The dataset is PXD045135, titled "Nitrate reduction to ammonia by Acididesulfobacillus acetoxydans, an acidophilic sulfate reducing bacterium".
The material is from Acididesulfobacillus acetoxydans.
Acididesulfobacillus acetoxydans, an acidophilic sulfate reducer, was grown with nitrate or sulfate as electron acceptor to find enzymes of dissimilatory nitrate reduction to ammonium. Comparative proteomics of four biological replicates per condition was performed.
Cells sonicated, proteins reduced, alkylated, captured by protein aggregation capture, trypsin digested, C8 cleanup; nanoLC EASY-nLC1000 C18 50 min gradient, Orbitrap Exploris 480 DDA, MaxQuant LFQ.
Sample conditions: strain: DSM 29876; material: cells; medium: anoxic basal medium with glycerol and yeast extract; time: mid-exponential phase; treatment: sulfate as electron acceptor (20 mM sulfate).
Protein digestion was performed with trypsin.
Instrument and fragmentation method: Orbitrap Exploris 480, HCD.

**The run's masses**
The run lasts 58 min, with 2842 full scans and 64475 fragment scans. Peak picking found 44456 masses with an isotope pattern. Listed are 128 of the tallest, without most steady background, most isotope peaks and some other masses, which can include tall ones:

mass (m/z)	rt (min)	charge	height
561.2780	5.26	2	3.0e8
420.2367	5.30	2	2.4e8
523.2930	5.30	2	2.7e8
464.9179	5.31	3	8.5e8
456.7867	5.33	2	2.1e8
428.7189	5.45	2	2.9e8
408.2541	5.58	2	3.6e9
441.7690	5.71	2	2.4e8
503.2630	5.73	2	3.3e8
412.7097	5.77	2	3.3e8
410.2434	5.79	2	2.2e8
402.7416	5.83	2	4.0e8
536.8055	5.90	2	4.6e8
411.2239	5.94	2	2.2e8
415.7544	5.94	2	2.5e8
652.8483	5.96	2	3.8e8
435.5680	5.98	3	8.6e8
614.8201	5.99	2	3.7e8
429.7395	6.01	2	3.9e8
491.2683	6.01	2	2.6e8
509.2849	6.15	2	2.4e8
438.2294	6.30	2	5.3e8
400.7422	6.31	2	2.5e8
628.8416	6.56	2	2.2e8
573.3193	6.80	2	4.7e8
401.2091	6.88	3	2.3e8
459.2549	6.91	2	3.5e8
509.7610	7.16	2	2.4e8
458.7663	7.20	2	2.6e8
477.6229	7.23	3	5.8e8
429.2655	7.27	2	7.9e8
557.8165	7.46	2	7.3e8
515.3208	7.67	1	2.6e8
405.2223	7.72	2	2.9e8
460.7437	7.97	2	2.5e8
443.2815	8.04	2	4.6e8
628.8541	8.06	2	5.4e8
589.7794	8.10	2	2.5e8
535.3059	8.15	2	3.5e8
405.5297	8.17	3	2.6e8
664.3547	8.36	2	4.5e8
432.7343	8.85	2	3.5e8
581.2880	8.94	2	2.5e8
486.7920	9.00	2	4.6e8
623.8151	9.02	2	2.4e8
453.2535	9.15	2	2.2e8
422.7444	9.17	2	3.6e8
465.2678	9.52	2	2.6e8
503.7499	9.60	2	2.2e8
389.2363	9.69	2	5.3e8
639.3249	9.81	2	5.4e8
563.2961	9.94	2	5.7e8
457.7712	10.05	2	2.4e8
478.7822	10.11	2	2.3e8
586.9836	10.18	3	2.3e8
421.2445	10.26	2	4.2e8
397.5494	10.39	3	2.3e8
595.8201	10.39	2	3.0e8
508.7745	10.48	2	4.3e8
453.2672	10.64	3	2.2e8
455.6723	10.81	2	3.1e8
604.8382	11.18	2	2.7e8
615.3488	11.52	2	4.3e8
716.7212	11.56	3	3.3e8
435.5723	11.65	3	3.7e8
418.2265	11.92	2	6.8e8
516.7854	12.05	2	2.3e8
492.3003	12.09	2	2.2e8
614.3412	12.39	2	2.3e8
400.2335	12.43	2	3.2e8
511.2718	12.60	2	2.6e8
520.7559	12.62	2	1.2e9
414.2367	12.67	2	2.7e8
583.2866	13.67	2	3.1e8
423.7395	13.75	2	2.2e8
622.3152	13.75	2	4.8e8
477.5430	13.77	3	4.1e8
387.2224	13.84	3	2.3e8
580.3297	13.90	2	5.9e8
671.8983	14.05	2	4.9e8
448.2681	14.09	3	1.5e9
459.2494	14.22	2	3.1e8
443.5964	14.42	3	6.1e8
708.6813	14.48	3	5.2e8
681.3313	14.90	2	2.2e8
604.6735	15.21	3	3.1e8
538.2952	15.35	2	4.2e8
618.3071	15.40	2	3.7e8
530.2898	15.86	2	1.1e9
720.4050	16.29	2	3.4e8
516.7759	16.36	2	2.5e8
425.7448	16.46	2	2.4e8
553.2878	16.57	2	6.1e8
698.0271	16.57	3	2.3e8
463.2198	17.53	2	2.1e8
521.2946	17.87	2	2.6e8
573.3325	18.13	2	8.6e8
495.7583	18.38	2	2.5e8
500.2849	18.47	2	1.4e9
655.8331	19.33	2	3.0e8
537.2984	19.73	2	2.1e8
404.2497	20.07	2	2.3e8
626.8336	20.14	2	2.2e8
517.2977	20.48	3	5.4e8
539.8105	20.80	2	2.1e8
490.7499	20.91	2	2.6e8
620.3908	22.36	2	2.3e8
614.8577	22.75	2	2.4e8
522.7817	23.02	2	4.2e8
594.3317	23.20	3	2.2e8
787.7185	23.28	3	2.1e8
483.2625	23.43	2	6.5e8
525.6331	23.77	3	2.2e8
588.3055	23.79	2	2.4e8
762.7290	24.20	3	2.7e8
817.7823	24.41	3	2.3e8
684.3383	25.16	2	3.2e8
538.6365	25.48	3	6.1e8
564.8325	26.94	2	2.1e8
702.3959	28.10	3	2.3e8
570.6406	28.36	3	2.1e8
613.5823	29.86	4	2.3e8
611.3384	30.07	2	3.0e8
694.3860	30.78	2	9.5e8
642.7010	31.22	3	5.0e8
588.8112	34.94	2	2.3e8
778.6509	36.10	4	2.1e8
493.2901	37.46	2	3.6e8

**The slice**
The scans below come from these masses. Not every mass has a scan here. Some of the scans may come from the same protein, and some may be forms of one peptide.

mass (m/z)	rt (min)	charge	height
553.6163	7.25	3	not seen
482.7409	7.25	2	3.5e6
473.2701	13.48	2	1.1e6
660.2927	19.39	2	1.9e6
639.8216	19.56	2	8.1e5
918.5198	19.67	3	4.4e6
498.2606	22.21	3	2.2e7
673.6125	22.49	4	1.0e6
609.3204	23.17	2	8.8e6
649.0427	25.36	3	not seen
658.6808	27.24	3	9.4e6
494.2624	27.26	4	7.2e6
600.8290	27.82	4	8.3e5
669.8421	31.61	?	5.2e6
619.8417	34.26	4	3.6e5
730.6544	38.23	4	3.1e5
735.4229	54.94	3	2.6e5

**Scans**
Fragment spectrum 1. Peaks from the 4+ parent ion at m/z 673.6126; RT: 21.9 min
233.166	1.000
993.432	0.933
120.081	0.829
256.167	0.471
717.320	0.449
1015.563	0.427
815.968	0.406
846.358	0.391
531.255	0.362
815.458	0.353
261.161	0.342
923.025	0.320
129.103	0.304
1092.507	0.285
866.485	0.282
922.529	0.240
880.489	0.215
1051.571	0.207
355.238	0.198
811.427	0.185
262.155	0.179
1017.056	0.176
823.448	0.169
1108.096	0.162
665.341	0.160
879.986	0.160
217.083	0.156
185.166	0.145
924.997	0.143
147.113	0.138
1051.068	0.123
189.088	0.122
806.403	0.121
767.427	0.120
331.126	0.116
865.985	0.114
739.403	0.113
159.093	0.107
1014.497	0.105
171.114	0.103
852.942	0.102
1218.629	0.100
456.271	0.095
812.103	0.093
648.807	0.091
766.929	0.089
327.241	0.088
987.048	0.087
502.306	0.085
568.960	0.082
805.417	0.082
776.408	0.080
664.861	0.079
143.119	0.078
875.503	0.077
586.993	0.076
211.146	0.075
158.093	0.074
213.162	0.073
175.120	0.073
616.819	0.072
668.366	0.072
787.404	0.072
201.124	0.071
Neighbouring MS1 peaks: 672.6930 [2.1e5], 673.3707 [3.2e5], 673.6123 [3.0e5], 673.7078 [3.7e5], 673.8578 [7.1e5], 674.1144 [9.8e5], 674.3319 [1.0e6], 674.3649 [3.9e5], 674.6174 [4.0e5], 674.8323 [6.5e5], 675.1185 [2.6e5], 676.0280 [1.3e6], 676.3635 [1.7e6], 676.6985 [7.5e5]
Best match: FLSENAGELTPHQLKDVKEHLASK, very strong
Fragment matches:
120.081: imm(F)
129.103: y1-H2O
147.113: y1
201.124: y4-NH3^2+
233.166: a2
261.161: b2
331.126: int. SEN
456.271: y8^2+
648.807: b12^2+
766.929: y13^2+
767.427: y13^2+ isotope
815.458: y14^2+
865.985: y15^2+
922.529: y16^2+
923.025: y16^2+ isotope
987.048: y17^2+
1015.563: y18^2+
1051.068: y19^2+
1051.571: y19^2+ isotope
1108.096: y20^2+
Likely co-fragmented peptide: AALVFEGEPGDSR, charge 2, m/z 674.33; its peaks: y1 175.120, b3 256.167, b4 355.238, b5 502.306, y5 531.255, y7 717.320, y8 846.358, y9 993.432

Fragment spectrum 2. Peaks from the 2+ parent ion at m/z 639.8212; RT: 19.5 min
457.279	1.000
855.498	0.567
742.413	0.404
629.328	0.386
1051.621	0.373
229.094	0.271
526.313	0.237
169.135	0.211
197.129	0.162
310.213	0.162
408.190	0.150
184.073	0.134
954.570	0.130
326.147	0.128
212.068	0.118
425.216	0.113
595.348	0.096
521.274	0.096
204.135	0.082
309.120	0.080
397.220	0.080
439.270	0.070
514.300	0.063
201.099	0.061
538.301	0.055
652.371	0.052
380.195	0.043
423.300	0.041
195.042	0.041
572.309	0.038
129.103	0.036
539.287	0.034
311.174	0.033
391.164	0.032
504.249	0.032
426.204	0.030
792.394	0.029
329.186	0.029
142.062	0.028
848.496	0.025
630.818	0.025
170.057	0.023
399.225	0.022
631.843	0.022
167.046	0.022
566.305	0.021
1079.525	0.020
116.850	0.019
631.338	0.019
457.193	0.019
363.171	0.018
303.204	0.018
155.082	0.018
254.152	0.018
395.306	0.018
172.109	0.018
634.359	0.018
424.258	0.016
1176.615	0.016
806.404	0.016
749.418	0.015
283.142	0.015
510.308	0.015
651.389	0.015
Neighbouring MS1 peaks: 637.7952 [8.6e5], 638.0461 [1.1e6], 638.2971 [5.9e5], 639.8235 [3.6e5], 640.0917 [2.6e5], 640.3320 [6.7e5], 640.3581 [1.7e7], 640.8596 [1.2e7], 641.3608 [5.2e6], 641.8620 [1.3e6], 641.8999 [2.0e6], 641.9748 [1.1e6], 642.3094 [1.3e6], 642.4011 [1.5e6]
Best match: QASSLYDPEIR, strong
Fragment matches:
172.109: a2
514.300: y4
629.328: y5
630.818: precursor-H2O^2+
792.394: y6
1079.525: y9
Likely co-fragmented peptide: NNPVLIGDPGVGK, charge 2, m/z 640.36; its peaks: y2 204.135, b2 229.094, y3 303.204, b3 326.147, b4 425.216, y5 457.279, b5 538.301, y8 742.413, y9 855.498, y11 1051.621

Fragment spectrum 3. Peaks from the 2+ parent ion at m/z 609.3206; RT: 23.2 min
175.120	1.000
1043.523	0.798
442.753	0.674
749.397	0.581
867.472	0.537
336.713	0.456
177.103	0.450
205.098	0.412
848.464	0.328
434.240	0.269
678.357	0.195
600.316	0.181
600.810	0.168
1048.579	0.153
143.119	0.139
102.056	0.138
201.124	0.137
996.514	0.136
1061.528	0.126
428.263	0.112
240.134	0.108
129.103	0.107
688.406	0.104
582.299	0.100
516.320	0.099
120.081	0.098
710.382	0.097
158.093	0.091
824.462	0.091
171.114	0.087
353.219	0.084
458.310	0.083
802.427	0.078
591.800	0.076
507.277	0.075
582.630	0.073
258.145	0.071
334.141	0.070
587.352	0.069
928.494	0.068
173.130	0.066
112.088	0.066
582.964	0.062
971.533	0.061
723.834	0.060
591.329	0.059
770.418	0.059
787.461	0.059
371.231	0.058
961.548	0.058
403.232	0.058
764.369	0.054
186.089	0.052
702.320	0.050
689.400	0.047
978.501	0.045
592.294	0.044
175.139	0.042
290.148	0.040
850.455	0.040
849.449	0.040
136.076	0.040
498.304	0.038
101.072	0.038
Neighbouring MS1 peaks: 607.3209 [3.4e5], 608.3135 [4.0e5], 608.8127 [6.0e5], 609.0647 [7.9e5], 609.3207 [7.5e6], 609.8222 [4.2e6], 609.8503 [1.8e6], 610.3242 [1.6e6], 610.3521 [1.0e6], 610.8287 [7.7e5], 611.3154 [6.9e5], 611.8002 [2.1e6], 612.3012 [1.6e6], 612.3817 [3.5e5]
Best match: GFEPDRLLDR, very strong
Fragment matches:
102.056: imm(E)
112.088: imm(R-NH3)
120.081: imm(F)
158.093: y1-NH3
175.120: y1
177.103: a2
205.098: b2
290.148: y2
334.141: b3
336.713: y5^2+
403.232: y3
434.240: y7-NH3^2+
442.753: y7^2+
498.304: y4-H2O
507.277: y8^2+
516.320: y4
600.316: precursor-H2O^2+
600.810: precursor-NH3^2+
702.320: b6
770.418: y6-NH3
867.472: y7-NH3
928.494: b8
996.514: y8-NH3
1043.523: b9
Likely co-fragmented peptide: AVSLVASYPGVR, charge 2, m/z 609.85; its peaks: b2 171.114, b3 258.145, b4 371.231, y4 428.263, y5 591.329, y6 678.357, y7 749.397, y8 848.464, y9 961.548, y10 1048.579

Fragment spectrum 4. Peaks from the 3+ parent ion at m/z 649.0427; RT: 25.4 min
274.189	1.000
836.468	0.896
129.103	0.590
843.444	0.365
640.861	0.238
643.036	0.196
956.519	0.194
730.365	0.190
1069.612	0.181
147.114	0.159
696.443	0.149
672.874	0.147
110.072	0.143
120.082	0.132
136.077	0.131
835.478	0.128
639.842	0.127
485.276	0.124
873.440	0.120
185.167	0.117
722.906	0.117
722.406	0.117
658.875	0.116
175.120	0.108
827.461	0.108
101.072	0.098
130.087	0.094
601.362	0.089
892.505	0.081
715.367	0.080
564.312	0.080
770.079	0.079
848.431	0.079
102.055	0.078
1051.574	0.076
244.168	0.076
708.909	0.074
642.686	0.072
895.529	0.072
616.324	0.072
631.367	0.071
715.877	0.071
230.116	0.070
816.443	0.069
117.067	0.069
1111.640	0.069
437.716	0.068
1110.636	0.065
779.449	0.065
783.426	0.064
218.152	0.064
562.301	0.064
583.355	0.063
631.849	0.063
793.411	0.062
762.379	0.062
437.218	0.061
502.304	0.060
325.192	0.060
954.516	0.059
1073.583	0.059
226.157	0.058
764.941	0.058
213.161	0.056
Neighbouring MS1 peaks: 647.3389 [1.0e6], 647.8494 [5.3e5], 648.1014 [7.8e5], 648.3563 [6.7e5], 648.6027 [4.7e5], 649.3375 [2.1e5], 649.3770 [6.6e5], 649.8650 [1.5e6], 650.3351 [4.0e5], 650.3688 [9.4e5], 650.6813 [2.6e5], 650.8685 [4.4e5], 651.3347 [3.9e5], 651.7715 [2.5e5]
Best match: ALRELIQAGTGPHVLDVR, very strong
Fragment matches:
101.072: imm(Q)
102.055: imm(E)
110.072: imm(H)
175.120: y1
185.167: int. VL-CO
213.161: int. VL
230.116: int. AGT
274.189: y2
485.276: y4-NH3
502.304: y4
562.301: int. PHVLD
583.355: b5
601.362: y5
616.324: y12-H2O^2+
643.036: precursor-H2O^3+
672.874: b13^2+
696.443: b6
722.406: b14^2+
722.906: b14^2+ isotope
827.461: b16-H2O^2+
835.478: y7
836.468: b16^2+
892.505: y8
895.529: b8
1110.636: b11
1111.640: b11 isotope

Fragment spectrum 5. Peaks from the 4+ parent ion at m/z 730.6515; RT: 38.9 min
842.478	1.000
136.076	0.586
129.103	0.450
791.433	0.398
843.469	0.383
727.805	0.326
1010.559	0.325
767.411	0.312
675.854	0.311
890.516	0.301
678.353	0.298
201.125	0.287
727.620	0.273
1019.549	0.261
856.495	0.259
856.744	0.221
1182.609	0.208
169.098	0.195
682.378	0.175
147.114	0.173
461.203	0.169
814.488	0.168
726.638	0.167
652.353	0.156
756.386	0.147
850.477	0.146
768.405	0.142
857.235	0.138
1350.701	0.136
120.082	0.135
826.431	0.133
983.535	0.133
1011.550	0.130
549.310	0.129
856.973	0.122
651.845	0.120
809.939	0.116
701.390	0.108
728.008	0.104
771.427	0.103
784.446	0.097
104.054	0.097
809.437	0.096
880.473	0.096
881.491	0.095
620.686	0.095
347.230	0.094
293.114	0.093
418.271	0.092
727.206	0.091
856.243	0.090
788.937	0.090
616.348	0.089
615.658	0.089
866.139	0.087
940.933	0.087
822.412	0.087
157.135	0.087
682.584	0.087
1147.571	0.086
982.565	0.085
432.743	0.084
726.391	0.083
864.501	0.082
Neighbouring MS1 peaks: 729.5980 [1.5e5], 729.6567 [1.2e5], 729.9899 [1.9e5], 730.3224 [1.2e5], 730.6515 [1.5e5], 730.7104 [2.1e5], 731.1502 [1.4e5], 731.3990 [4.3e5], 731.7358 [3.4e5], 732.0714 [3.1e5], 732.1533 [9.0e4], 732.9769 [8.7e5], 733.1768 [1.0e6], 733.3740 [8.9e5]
Best match: SAALQQKLRVDSSALPAYEVLEMATVK with an M+1 precursor, strong
Fragment matches:
104.054: imm(M)
129.103: y1-H2O
136.076: imm(Y)
147.114: y1
201.125: y4-NH3^2+
347.230: y3
418.271: y4
461.203: int. PAYE
549.310: y5
675.854: y12^2+
678.353: y6
791.433: y7
890.516: y8
1019.549: y9
1182.609: y10
1350.701: y12

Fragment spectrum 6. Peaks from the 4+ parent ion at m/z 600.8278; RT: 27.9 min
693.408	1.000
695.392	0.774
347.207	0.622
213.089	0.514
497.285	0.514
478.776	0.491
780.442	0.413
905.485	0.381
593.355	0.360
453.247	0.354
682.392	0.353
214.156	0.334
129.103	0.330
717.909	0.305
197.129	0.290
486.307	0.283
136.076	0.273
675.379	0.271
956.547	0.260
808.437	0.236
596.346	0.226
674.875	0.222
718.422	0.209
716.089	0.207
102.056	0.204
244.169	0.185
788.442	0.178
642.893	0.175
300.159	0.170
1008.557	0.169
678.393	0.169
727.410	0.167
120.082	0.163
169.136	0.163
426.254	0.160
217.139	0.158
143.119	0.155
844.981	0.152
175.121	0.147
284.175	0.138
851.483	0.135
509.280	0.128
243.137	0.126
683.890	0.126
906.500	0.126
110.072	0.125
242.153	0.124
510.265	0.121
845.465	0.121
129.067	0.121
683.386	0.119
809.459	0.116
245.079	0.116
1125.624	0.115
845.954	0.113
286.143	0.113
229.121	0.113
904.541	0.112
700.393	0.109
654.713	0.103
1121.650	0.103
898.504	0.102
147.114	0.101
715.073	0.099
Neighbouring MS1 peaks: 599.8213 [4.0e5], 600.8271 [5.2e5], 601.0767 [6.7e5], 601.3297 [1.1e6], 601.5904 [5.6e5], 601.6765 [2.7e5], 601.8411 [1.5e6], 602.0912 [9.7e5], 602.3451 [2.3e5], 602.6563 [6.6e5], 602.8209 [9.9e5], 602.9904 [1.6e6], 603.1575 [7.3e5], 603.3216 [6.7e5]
Best match: QIGLDLGKAELIDEPDPVAAAHK, strong
Fragment matches:
102.056: imm(E)
110.072: imm(H)
129.103: y1-H2O
147.114: y1
214.156: a2
242.153: b2
284.175: y2
286.143: int. GLD
347.207: y7^2+
426.254: y4
453.247: y9^2+
497.285: y5
509.280: b5-H2O
510.265: b5-NH3
596.346: y6
674.875: b13-H2O^2+
675.379: b13-NH3^2+
683.890: b13^2+
693.408: y7
808.437: y8
905.485: y9
1008.557: b10-NH3

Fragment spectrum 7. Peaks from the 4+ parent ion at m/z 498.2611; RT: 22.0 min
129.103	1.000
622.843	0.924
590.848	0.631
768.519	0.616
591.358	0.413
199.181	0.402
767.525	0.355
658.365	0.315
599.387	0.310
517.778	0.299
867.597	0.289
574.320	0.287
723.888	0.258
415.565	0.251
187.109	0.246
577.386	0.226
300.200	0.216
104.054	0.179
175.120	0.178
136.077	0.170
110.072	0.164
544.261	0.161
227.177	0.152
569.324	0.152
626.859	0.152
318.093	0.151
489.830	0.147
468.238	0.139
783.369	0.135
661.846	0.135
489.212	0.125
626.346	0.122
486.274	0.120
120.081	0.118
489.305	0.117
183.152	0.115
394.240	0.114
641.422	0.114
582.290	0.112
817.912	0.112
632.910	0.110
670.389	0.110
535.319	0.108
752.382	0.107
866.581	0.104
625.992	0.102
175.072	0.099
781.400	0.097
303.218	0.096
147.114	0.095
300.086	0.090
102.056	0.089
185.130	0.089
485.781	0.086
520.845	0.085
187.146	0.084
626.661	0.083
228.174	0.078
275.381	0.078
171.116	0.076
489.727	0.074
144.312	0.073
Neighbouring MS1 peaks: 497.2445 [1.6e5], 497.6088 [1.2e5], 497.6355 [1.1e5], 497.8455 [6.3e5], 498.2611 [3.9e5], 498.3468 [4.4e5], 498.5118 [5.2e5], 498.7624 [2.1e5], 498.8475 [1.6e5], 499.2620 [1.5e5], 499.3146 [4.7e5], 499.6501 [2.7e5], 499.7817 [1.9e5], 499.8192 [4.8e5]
Best match: LLDSDMAPLVAREM(ox)EKR, very strong
Fragment matches:
102.056: imm(E)
104.054: imm(M)
175.120: y1
199.181: a2
227.177: b2
300.086: int. DSD-H2O
303.218: y2
318.093: int. DSD
415.565: y10^3+
468.238: y7^2+
485.781: y8-CH4SO^2+
517.778: y8^2+
544.261: b5
574.320: y9^2+
590.848: y10-CH4SO^2+
622.843: y10^2+
658.365: y11^2+
723.888: y12^2+
781.400: y13^2+

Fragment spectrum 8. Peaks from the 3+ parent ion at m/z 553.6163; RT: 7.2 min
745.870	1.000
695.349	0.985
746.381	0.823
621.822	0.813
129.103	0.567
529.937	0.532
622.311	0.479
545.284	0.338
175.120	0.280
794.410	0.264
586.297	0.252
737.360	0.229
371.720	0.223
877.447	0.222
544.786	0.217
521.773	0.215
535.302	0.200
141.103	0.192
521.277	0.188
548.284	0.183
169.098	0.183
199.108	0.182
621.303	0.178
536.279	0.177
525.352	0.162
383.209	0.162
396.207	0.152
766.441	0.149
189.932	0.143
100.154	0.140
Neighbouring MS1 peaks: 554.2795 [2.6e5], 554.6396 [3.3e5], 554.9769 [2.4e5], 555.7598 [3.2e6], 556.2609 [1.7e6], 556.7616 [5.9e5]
Best match: APTFAENGEPGKERR, very strong
Fragment matches:
141.103: a2
169.098: b2
175.120: y1
199.108: int. PT
371.720: y6^2+
521.773: y9^2+
529.937: y14^3+
586.297: y10^2+
621.822: y11^2+
695.349: y12^2+
737.360: y13-NH3^2+
745.870: y13^2+
794.410: y14^2+

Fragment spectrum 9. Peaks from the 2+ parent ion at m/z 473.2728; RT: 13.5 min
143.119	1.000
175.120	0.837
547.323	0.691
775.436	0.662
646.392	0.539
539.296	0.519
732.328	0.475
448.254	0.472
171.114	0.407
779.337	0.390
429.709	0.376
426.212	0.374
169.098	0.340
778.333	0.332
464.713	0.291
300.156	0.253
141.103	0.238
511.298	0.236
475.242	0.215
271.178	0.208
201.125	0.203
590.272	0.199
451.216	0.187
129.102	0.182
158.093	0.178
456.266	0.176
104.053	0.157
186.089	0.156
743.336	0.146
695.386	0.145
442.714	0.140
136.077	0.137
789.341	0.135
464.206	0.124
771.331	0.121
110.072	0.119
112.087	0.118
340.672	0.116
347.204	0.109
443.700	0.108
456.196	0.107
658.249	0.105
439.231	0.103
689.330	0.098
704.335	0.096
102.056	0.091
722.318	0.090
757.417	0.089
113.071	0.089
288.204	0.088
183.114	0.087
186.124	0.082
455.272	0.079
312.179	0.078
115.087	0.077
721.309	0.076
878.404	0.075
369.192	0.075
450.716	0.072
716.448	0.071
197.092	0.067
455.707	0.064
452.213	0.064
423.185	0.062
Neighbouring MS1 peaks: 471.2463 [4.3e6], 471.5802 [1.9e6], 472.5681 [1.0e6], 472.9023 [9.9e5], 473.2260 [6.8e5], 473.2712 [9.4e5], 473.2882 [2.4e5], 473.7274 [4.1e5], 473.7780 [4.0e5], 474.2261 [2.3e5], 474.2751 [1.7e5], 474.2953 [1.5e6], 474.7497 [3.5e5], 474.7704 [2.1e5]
Best match: GIEVVTATR, very strong
Fragment matches:
102.056: imm(E)
112.087: imm(R-NH3)
143.119: a2
158.093: y1-NH3
171.114: b2
175.120: y1
300.156: b3
347.204: y3
448.254: y4
547.323: y5
646.392: y6
757.417: y7-H2O
775.436: y7
Likely co-fragmented peptide: RPDGIVGMDYHR, charge 3, m/z 472.57; its peaks: y2 312.179, b3 369.192, b4 426.212, y3 475.242, b5 539.296, y4 590.272, b7 695.386, y5 721.309, y6 778.333

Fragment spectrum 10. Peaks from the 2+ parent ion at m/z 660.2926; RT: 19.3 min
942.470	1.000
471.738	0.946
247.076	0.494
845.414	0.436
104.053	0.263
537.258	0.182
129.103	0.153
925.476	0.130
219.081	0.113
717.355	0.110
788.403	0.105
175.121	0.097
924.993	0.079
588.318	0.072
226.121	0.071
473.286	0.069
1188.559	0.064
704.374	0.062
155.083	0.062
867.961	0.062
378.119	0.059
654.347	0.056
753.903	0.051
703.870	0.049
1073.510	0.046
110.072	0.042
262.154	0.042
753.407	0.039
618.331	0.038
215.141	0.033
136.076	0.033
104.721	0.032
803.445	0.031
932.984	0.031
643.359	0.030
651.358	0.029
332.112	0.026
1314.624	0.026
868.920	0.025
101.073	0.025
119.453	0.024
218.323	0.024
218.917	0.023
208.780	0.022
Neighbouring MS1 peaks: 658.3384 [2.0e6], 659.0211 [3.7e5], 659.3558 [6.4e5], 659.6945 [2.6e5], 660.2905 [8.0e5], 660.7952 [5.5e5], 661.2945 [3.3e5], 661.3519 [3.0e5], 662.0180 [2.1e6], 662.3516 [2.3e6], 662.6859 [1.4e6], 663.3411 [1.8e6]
Best match: MDMPGAEDNLAR, very strong
Fragment matches:
104.053: imm(M)
155.083: int. PG
175.121: y1
219.081: a2
226.121: int. PGA
247.076: b2
378.119: b3
471.738: y9^2+
473.286: y4
537.258: y10^2+
588.318: y5
717.355: y6
788.403: y7
845.414: y8
942.470: y9
1073.510: y10

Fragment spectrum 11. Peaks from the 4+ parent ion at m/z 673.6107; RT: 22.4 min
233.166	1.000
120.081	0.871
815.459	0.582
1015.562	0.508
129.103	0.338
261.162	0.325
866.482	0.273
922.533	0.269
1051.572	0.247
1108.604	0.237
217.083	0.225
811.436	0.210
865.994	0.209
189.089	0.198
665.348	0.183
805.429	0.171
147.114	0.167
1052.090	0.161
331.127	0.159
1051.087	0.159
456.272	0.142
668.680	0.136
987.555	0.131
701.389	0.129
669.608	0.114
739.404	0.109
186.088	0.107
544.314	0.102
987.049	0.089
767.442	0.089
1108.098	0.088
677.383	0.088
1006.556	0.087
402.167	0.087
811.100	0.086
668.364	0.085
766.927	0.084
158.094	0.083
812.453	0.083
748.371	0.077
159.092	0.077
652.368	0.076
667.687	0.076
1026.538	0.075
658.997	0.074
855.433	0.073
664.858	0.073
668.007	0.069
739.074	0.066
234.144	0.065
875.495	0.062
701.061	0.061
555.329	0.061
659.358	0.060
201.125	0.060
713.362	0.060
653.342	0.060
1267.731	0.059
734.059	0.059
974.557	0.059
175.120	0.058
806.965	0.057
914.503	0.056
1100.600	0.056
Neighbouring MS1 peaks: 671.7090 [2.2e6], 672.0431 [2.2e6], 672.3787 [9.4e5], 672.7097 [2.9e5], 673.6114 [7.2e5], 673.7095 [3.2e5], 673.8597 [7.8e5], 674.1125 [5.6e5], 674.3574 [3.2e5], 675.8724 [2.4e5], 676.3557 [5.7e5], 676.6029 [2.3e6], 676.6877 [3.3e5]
Same precursor as scan 1. Recurring here: that scan's y13^2+, y14^2+, y15^2+, y16^2+, y17^2+, y18^2+, y19^2+ and y20^2+.
Best match: FLSENAGELTPHQLKDVKEHLASK, very strong
Fragment matches:
120.081: imm(F)
129.103: y1-H2O
147.114: y1
158.094: int. NA-CO
186.088: int. NA
189.089: int. SE-CO
201.125: y4-NH3^2+
217.083: int. SE
233.166: a2
234.144: y2
261.162: b2
331.127: int. SEN
402.167: int. SENA
456.272: y8^2+
555.329: y5
677.383: y18^3+
701.061: y19^3+
701.389: y19^3+ isotope
739.074: y20^3+
739.404: y20^3+ isotope
766.927: y13^2+
806.965: y14-NH3^2+
811.100: y22^3+
811.436: y22^3+ isotope
812.453: y7
815.459: y14^2+
865.994: y15^2+
922.533: y16^2+
987.049: y17^2+
987.555: y17^2+ isotope
1006.556: y18-H2O^2+
1015.562: y18^2+
1026.538: y9
1051.087: y19^2+
1108.098: y20^2+
1267.731: y11

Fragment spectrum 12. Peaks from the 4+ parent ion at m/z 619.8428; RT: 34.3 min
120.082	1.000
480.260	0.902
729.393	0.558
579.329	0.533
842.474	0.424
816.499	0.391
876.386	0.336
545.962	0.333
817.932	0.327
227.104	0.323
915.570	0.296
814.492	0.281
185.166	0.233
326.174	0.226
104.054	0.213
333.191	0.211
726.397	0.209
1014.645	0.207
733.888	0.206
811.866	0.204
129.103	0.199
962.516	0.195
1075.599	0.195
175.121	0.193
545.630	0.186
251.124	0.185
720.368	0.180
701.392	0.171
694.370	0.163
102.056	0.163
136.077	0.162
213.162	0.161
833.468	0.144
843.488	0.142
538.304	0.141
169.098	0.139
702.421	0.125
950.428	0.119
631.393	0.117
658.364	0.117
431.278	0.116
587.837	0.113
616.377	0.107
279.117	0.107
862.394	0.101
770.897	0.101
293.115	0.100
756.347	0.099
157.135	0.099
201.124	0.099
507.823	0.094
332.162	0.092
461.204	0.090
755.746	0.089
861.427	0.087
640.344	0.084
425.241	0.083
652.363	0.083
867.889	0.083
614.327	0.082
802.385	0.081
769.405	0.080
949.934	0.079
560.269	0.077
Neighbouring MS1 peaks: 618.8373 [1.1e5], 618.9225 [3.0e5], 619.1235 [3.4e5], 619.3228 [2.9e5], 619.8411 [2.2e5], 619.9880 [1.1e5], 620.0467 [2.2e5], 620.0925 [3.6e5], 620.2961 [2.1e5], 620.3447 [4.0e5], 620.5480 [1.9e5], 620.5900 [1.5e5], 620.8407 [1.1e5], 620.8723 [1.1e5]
Best match: LRVDSSALPAYEVLEMATVKGAR, very strong
Fragment matches:
102.056: imm(E)
104.054: imm(M)
136.077: imm(Y)
175.121: y1
332.162: int. PAY
431.278: y4
461.204: int. PAYE
538.304: y10^2+
545.630: y15^3+
545.962: y15^3+ isotope
579.329: y11-NH3^2+
587.837: y11^2+
631.393: y6
640.344: b6-H2O
652.363: y12^2+
658.364: b6
702.421: y7
729.393: b7
733.888: y13^2+
769.405: y14^2+
817.932: y15^2+
833.468: y8
842.474: b8
962.516: y9
1075.599: y10

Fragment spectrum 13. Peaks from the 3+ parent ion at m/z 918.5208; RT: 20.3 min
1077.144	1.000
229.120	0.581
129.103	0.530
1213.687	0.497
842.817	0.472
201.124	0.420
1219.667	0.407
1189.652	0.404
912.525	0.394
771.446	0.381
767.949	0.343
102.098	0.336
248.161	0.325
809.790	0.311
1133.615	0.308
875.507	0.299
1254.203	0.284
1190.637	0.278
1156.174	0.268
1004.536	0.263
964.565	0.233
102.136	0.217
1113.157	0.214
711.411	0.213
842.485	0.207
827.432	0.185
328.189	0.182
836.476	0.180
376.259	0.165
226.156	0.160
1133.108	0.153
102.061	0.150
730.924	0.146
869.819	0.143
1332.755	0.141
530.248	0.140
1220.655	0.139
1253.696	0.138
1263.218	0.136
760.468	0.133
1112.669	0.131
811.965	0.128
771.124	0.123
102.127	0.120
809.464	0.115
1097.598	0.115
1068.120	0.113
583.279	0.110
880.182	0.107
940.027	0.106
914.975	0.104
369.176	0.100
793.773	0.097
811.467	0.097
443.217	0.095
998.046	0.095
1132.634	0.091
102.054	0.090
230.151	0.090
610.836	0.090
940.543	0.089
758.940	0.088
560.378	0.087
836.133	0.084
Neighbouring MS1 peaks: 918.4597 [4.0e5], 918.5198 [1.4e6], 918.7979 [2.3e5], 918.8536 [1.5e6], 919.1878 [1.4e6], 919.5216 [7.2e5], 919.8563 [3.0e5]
Best match: unidentified

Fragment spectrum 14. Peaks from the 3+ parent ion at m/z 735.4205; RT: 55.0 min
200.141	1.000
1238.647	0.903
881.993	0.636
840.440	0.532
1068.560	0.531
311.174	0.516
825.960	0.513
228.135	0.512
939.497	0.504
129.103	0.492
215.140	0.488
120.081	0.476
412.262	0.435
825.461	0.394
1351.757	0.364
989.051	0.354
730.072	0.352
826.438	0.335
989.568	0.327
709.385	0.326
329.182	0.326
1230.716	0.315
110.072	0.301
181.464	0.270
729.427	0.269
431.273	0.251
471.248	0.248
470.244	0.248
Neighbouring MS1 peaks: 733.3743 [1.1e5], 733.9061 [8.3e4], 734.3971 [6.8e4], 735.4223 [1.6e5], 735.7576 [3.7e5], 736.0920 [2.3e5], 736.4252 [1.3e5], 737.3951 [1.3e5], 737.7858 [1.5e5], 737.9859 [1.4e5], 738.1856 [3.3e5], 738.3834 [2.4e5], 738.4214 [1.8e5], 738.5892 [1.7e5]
Best match: NITIIGAGLIGLEVADALSHAR, strong
Fragment matches:
110.072: imm(H)
200.141: a2
215.140: int. IT
228.135: b2
311.174: b3-H2O
329.182: b3
470.244: y4
729.427: precursor-H2O^3+
825.461: y17^2+
825.960: y17^2+ isotope
840.440: y8
881.993: y18^2+
939.497: y9
989.051: y20^2+
1068.560: y10
1238.647: y12
1351.757: y13

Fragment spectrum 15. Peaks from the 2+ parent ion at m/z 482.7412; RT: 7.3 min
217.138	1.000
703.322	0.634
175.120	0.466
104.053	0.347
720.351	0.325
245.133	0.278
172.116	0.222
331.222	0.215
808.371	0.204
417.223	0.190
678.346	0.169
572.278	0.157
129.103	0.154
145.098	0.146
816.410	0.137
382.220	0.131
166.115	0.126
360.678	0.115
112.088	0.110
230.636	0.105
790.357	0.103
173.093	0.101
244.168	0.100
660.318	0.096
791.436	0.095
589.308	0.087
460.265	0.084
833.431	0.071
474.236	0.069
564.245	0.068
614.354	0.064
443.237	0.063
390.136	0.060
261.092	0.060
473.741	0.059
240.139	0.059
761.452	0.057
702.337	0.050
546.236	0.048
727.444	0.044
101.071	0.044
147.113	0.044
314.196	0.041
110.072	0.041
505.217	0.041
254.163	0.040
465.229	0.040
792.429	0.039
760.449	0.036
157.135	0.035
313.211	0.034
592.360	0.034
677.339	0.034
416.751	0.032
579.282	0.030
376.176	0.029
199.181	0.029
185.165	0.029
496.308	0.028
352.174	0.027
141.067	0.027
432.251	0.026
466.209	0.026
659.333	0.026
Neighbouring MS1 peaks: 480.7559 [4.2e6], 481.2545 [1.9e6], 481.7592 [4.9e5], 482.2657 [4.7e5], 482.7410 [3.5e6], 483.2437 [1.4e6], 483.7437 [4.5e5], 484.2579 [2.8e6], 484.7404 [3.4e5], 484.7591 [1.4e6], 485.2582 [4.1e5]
Best match: MIMEERR, very strong
Fragment matches:
104.053: imm(M)
112.088: imm(R-NH3)
175.120: y1
217.138: a2
245.133: b2
261.092: int. ME
313.211: y2-H2O
314.196: y2-NH3
331.222: y2
360.678: y5^2+
376.176: b3
390.136: int. MEE
417.223: y6^2+
443.237: y3-NH3
460.265: y3
505.217: b4
546.236: int. MEER
572.278: y4-NH3
589.308: y4
702.337: y5-H2O
703.322: y5-NH3
720.351: y5
790.357: b6
816.410: y6-NH3
833.431: y6

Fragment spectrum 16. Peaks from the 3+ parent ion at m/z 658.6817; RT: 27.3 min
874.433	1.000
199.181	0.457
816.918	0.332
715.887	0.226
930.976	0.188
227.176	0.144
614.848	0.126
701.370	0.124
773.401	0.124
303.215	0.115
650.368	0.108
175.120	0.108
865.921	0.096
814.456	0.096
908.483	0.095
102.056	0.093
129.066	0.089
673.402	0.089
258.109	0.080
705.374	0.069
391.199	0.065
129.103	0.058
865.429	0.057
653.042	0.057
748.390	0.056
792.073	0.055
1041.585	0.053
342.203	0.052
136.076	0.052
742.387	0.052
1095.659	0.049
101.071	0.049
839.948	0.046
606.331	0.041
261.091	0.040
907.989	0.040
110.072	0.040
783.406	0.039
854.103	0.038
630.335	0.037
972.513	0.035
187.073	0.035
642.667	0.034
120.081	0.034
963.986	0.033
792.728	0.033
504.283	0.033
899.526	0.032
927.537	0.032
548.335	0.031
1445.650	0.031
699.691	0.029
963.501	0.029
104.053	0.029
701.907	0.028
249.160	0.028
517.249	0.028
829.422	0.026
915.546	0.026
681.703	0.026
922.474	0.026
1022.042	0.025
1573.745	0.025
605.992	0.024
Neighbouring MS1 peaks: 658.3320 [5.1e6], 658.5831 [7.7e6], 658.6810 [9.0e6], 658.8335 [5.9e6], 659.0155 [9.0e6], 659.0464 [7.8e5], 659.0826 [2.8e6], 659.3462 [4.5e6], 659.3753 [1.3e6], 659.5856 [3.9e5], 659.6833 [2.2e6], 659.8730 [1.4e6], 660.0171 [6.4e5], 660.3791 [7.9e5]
Compared with scan 7, this peptide measures about 15.99 Da lighter. Shared peaks include that scan's b2, y1 and y2. Shifted by that mass, divided by the ion's charge: that scan's y10^2+ to 614.848, y11^2+ to 650.368, y12^2+ to 715.887, y13^2+ to 773.401.
Best match: LLDSDMAPLVAREMEKR, very strong
Fragment matches:
102.056: imm(E)
104.053: imm(M)
175.120: y1
199.181: a2
227.176: b2
261.091: int. EM
303.215: y2
342.203: b3
606.331: y10-NH3^2+
614.848: y10^2+
650.368: y11^2+
715.887: y12^2+
773.401: y13^2+
816.918: y14^2+
865.429: y15-H2O^2+
865.921: y15-NH3^2+
874.433: y15^2+
930.976: y16^2+
Likely co-fragmented peptide: IYNLIALNGGNR, charge 2, m/z 659.37; its peaks: b3 391.199, b4 504.283, y5 517.249, y6 630.335, y7 701.370, y8 814.456, y9 927.537, y10 1041.585

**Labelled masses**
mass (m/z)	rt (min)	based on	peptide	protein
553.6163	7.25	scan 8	APTFAENGEPGKERR	obg
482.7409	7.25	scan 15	MIMEERR	mtaD
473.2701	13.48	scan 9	GIEVVTATR	Coenzyme A disulfide reductase (A0A8S0W420)
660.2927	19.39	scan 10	MDMPGAEDNLAR	obg
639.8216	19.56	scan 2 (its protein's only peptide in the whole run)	QASSLYDPEIR	ABC transporter (A0A8S0W8Z8) (rests on one peptide)
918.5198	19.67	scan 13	no label	-
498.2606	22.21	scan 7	LLDSDMAPLVAREM(ox)EKR	Coenzyme A disulfide reductase (A0A8S0W420)
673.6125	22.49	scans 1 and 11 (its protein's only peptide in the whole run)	FLSENAGELTPHQLKDVKEHLASK	Uncharacterized protein (A0A8S0VXD1) (rests on one peptide)
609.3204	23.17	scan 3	GFEPDRLLDR	mtaD
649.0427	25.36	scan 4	ALRELIQAGTGPHVLDVR	Coenzyme A disulfide reductase (A0A8S0W420)
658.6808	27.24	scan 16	LLDSDMAPLVAREMEKR	Coenzyme A disulfide reductase (A0A8S0W420)
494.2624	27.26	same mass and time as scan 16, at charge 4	LLDSDMAPLVAREMEKR	Coenzyme A disulfide reductase (A0A8S0W420)
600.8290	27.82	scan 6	QIGLDLGKAELIDEPDPVAAAHK	Phosphate acetyltransferase (A0A8S0WQP3)
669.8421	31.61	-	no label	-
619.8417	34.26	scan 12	LRVDSSALPAYEVLEMATVKGAR	mtaD
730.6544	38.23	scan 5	SAALQQKLRVDSSALPAYEVLEMATVK with an M+1 precursor	mtaD
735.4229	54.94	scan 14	NITIIGAGLIGLEVADALSHAR	Coenzyme A disulfide reductase (A0A8S0W420)

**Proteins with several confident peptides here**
- Scans 3, 5, 12 and 15: 4 peptides of 5-methylthioadenosine/S-adenosylhomocysteine deaminase (mtaD, A0A8S0W4Z5). These scans cover residues 44-53, 316-345 and 401-407 of its 432 residues.
- Scans 4, 7, 9, 14 and 16: 4 peptides of Coenzyme A disulfide reductase (DEACI_2851, A0A8S0W420). These scans cover residues 77-85, 158-179, 195-211 and 467-484 of its 559 residues.
- Scans 8 and 10: 2 peptides of GTPase Obg (obg, A0A8S0X2Q7). These scans cover residues 136-150 and 284-295 of its 425 residues.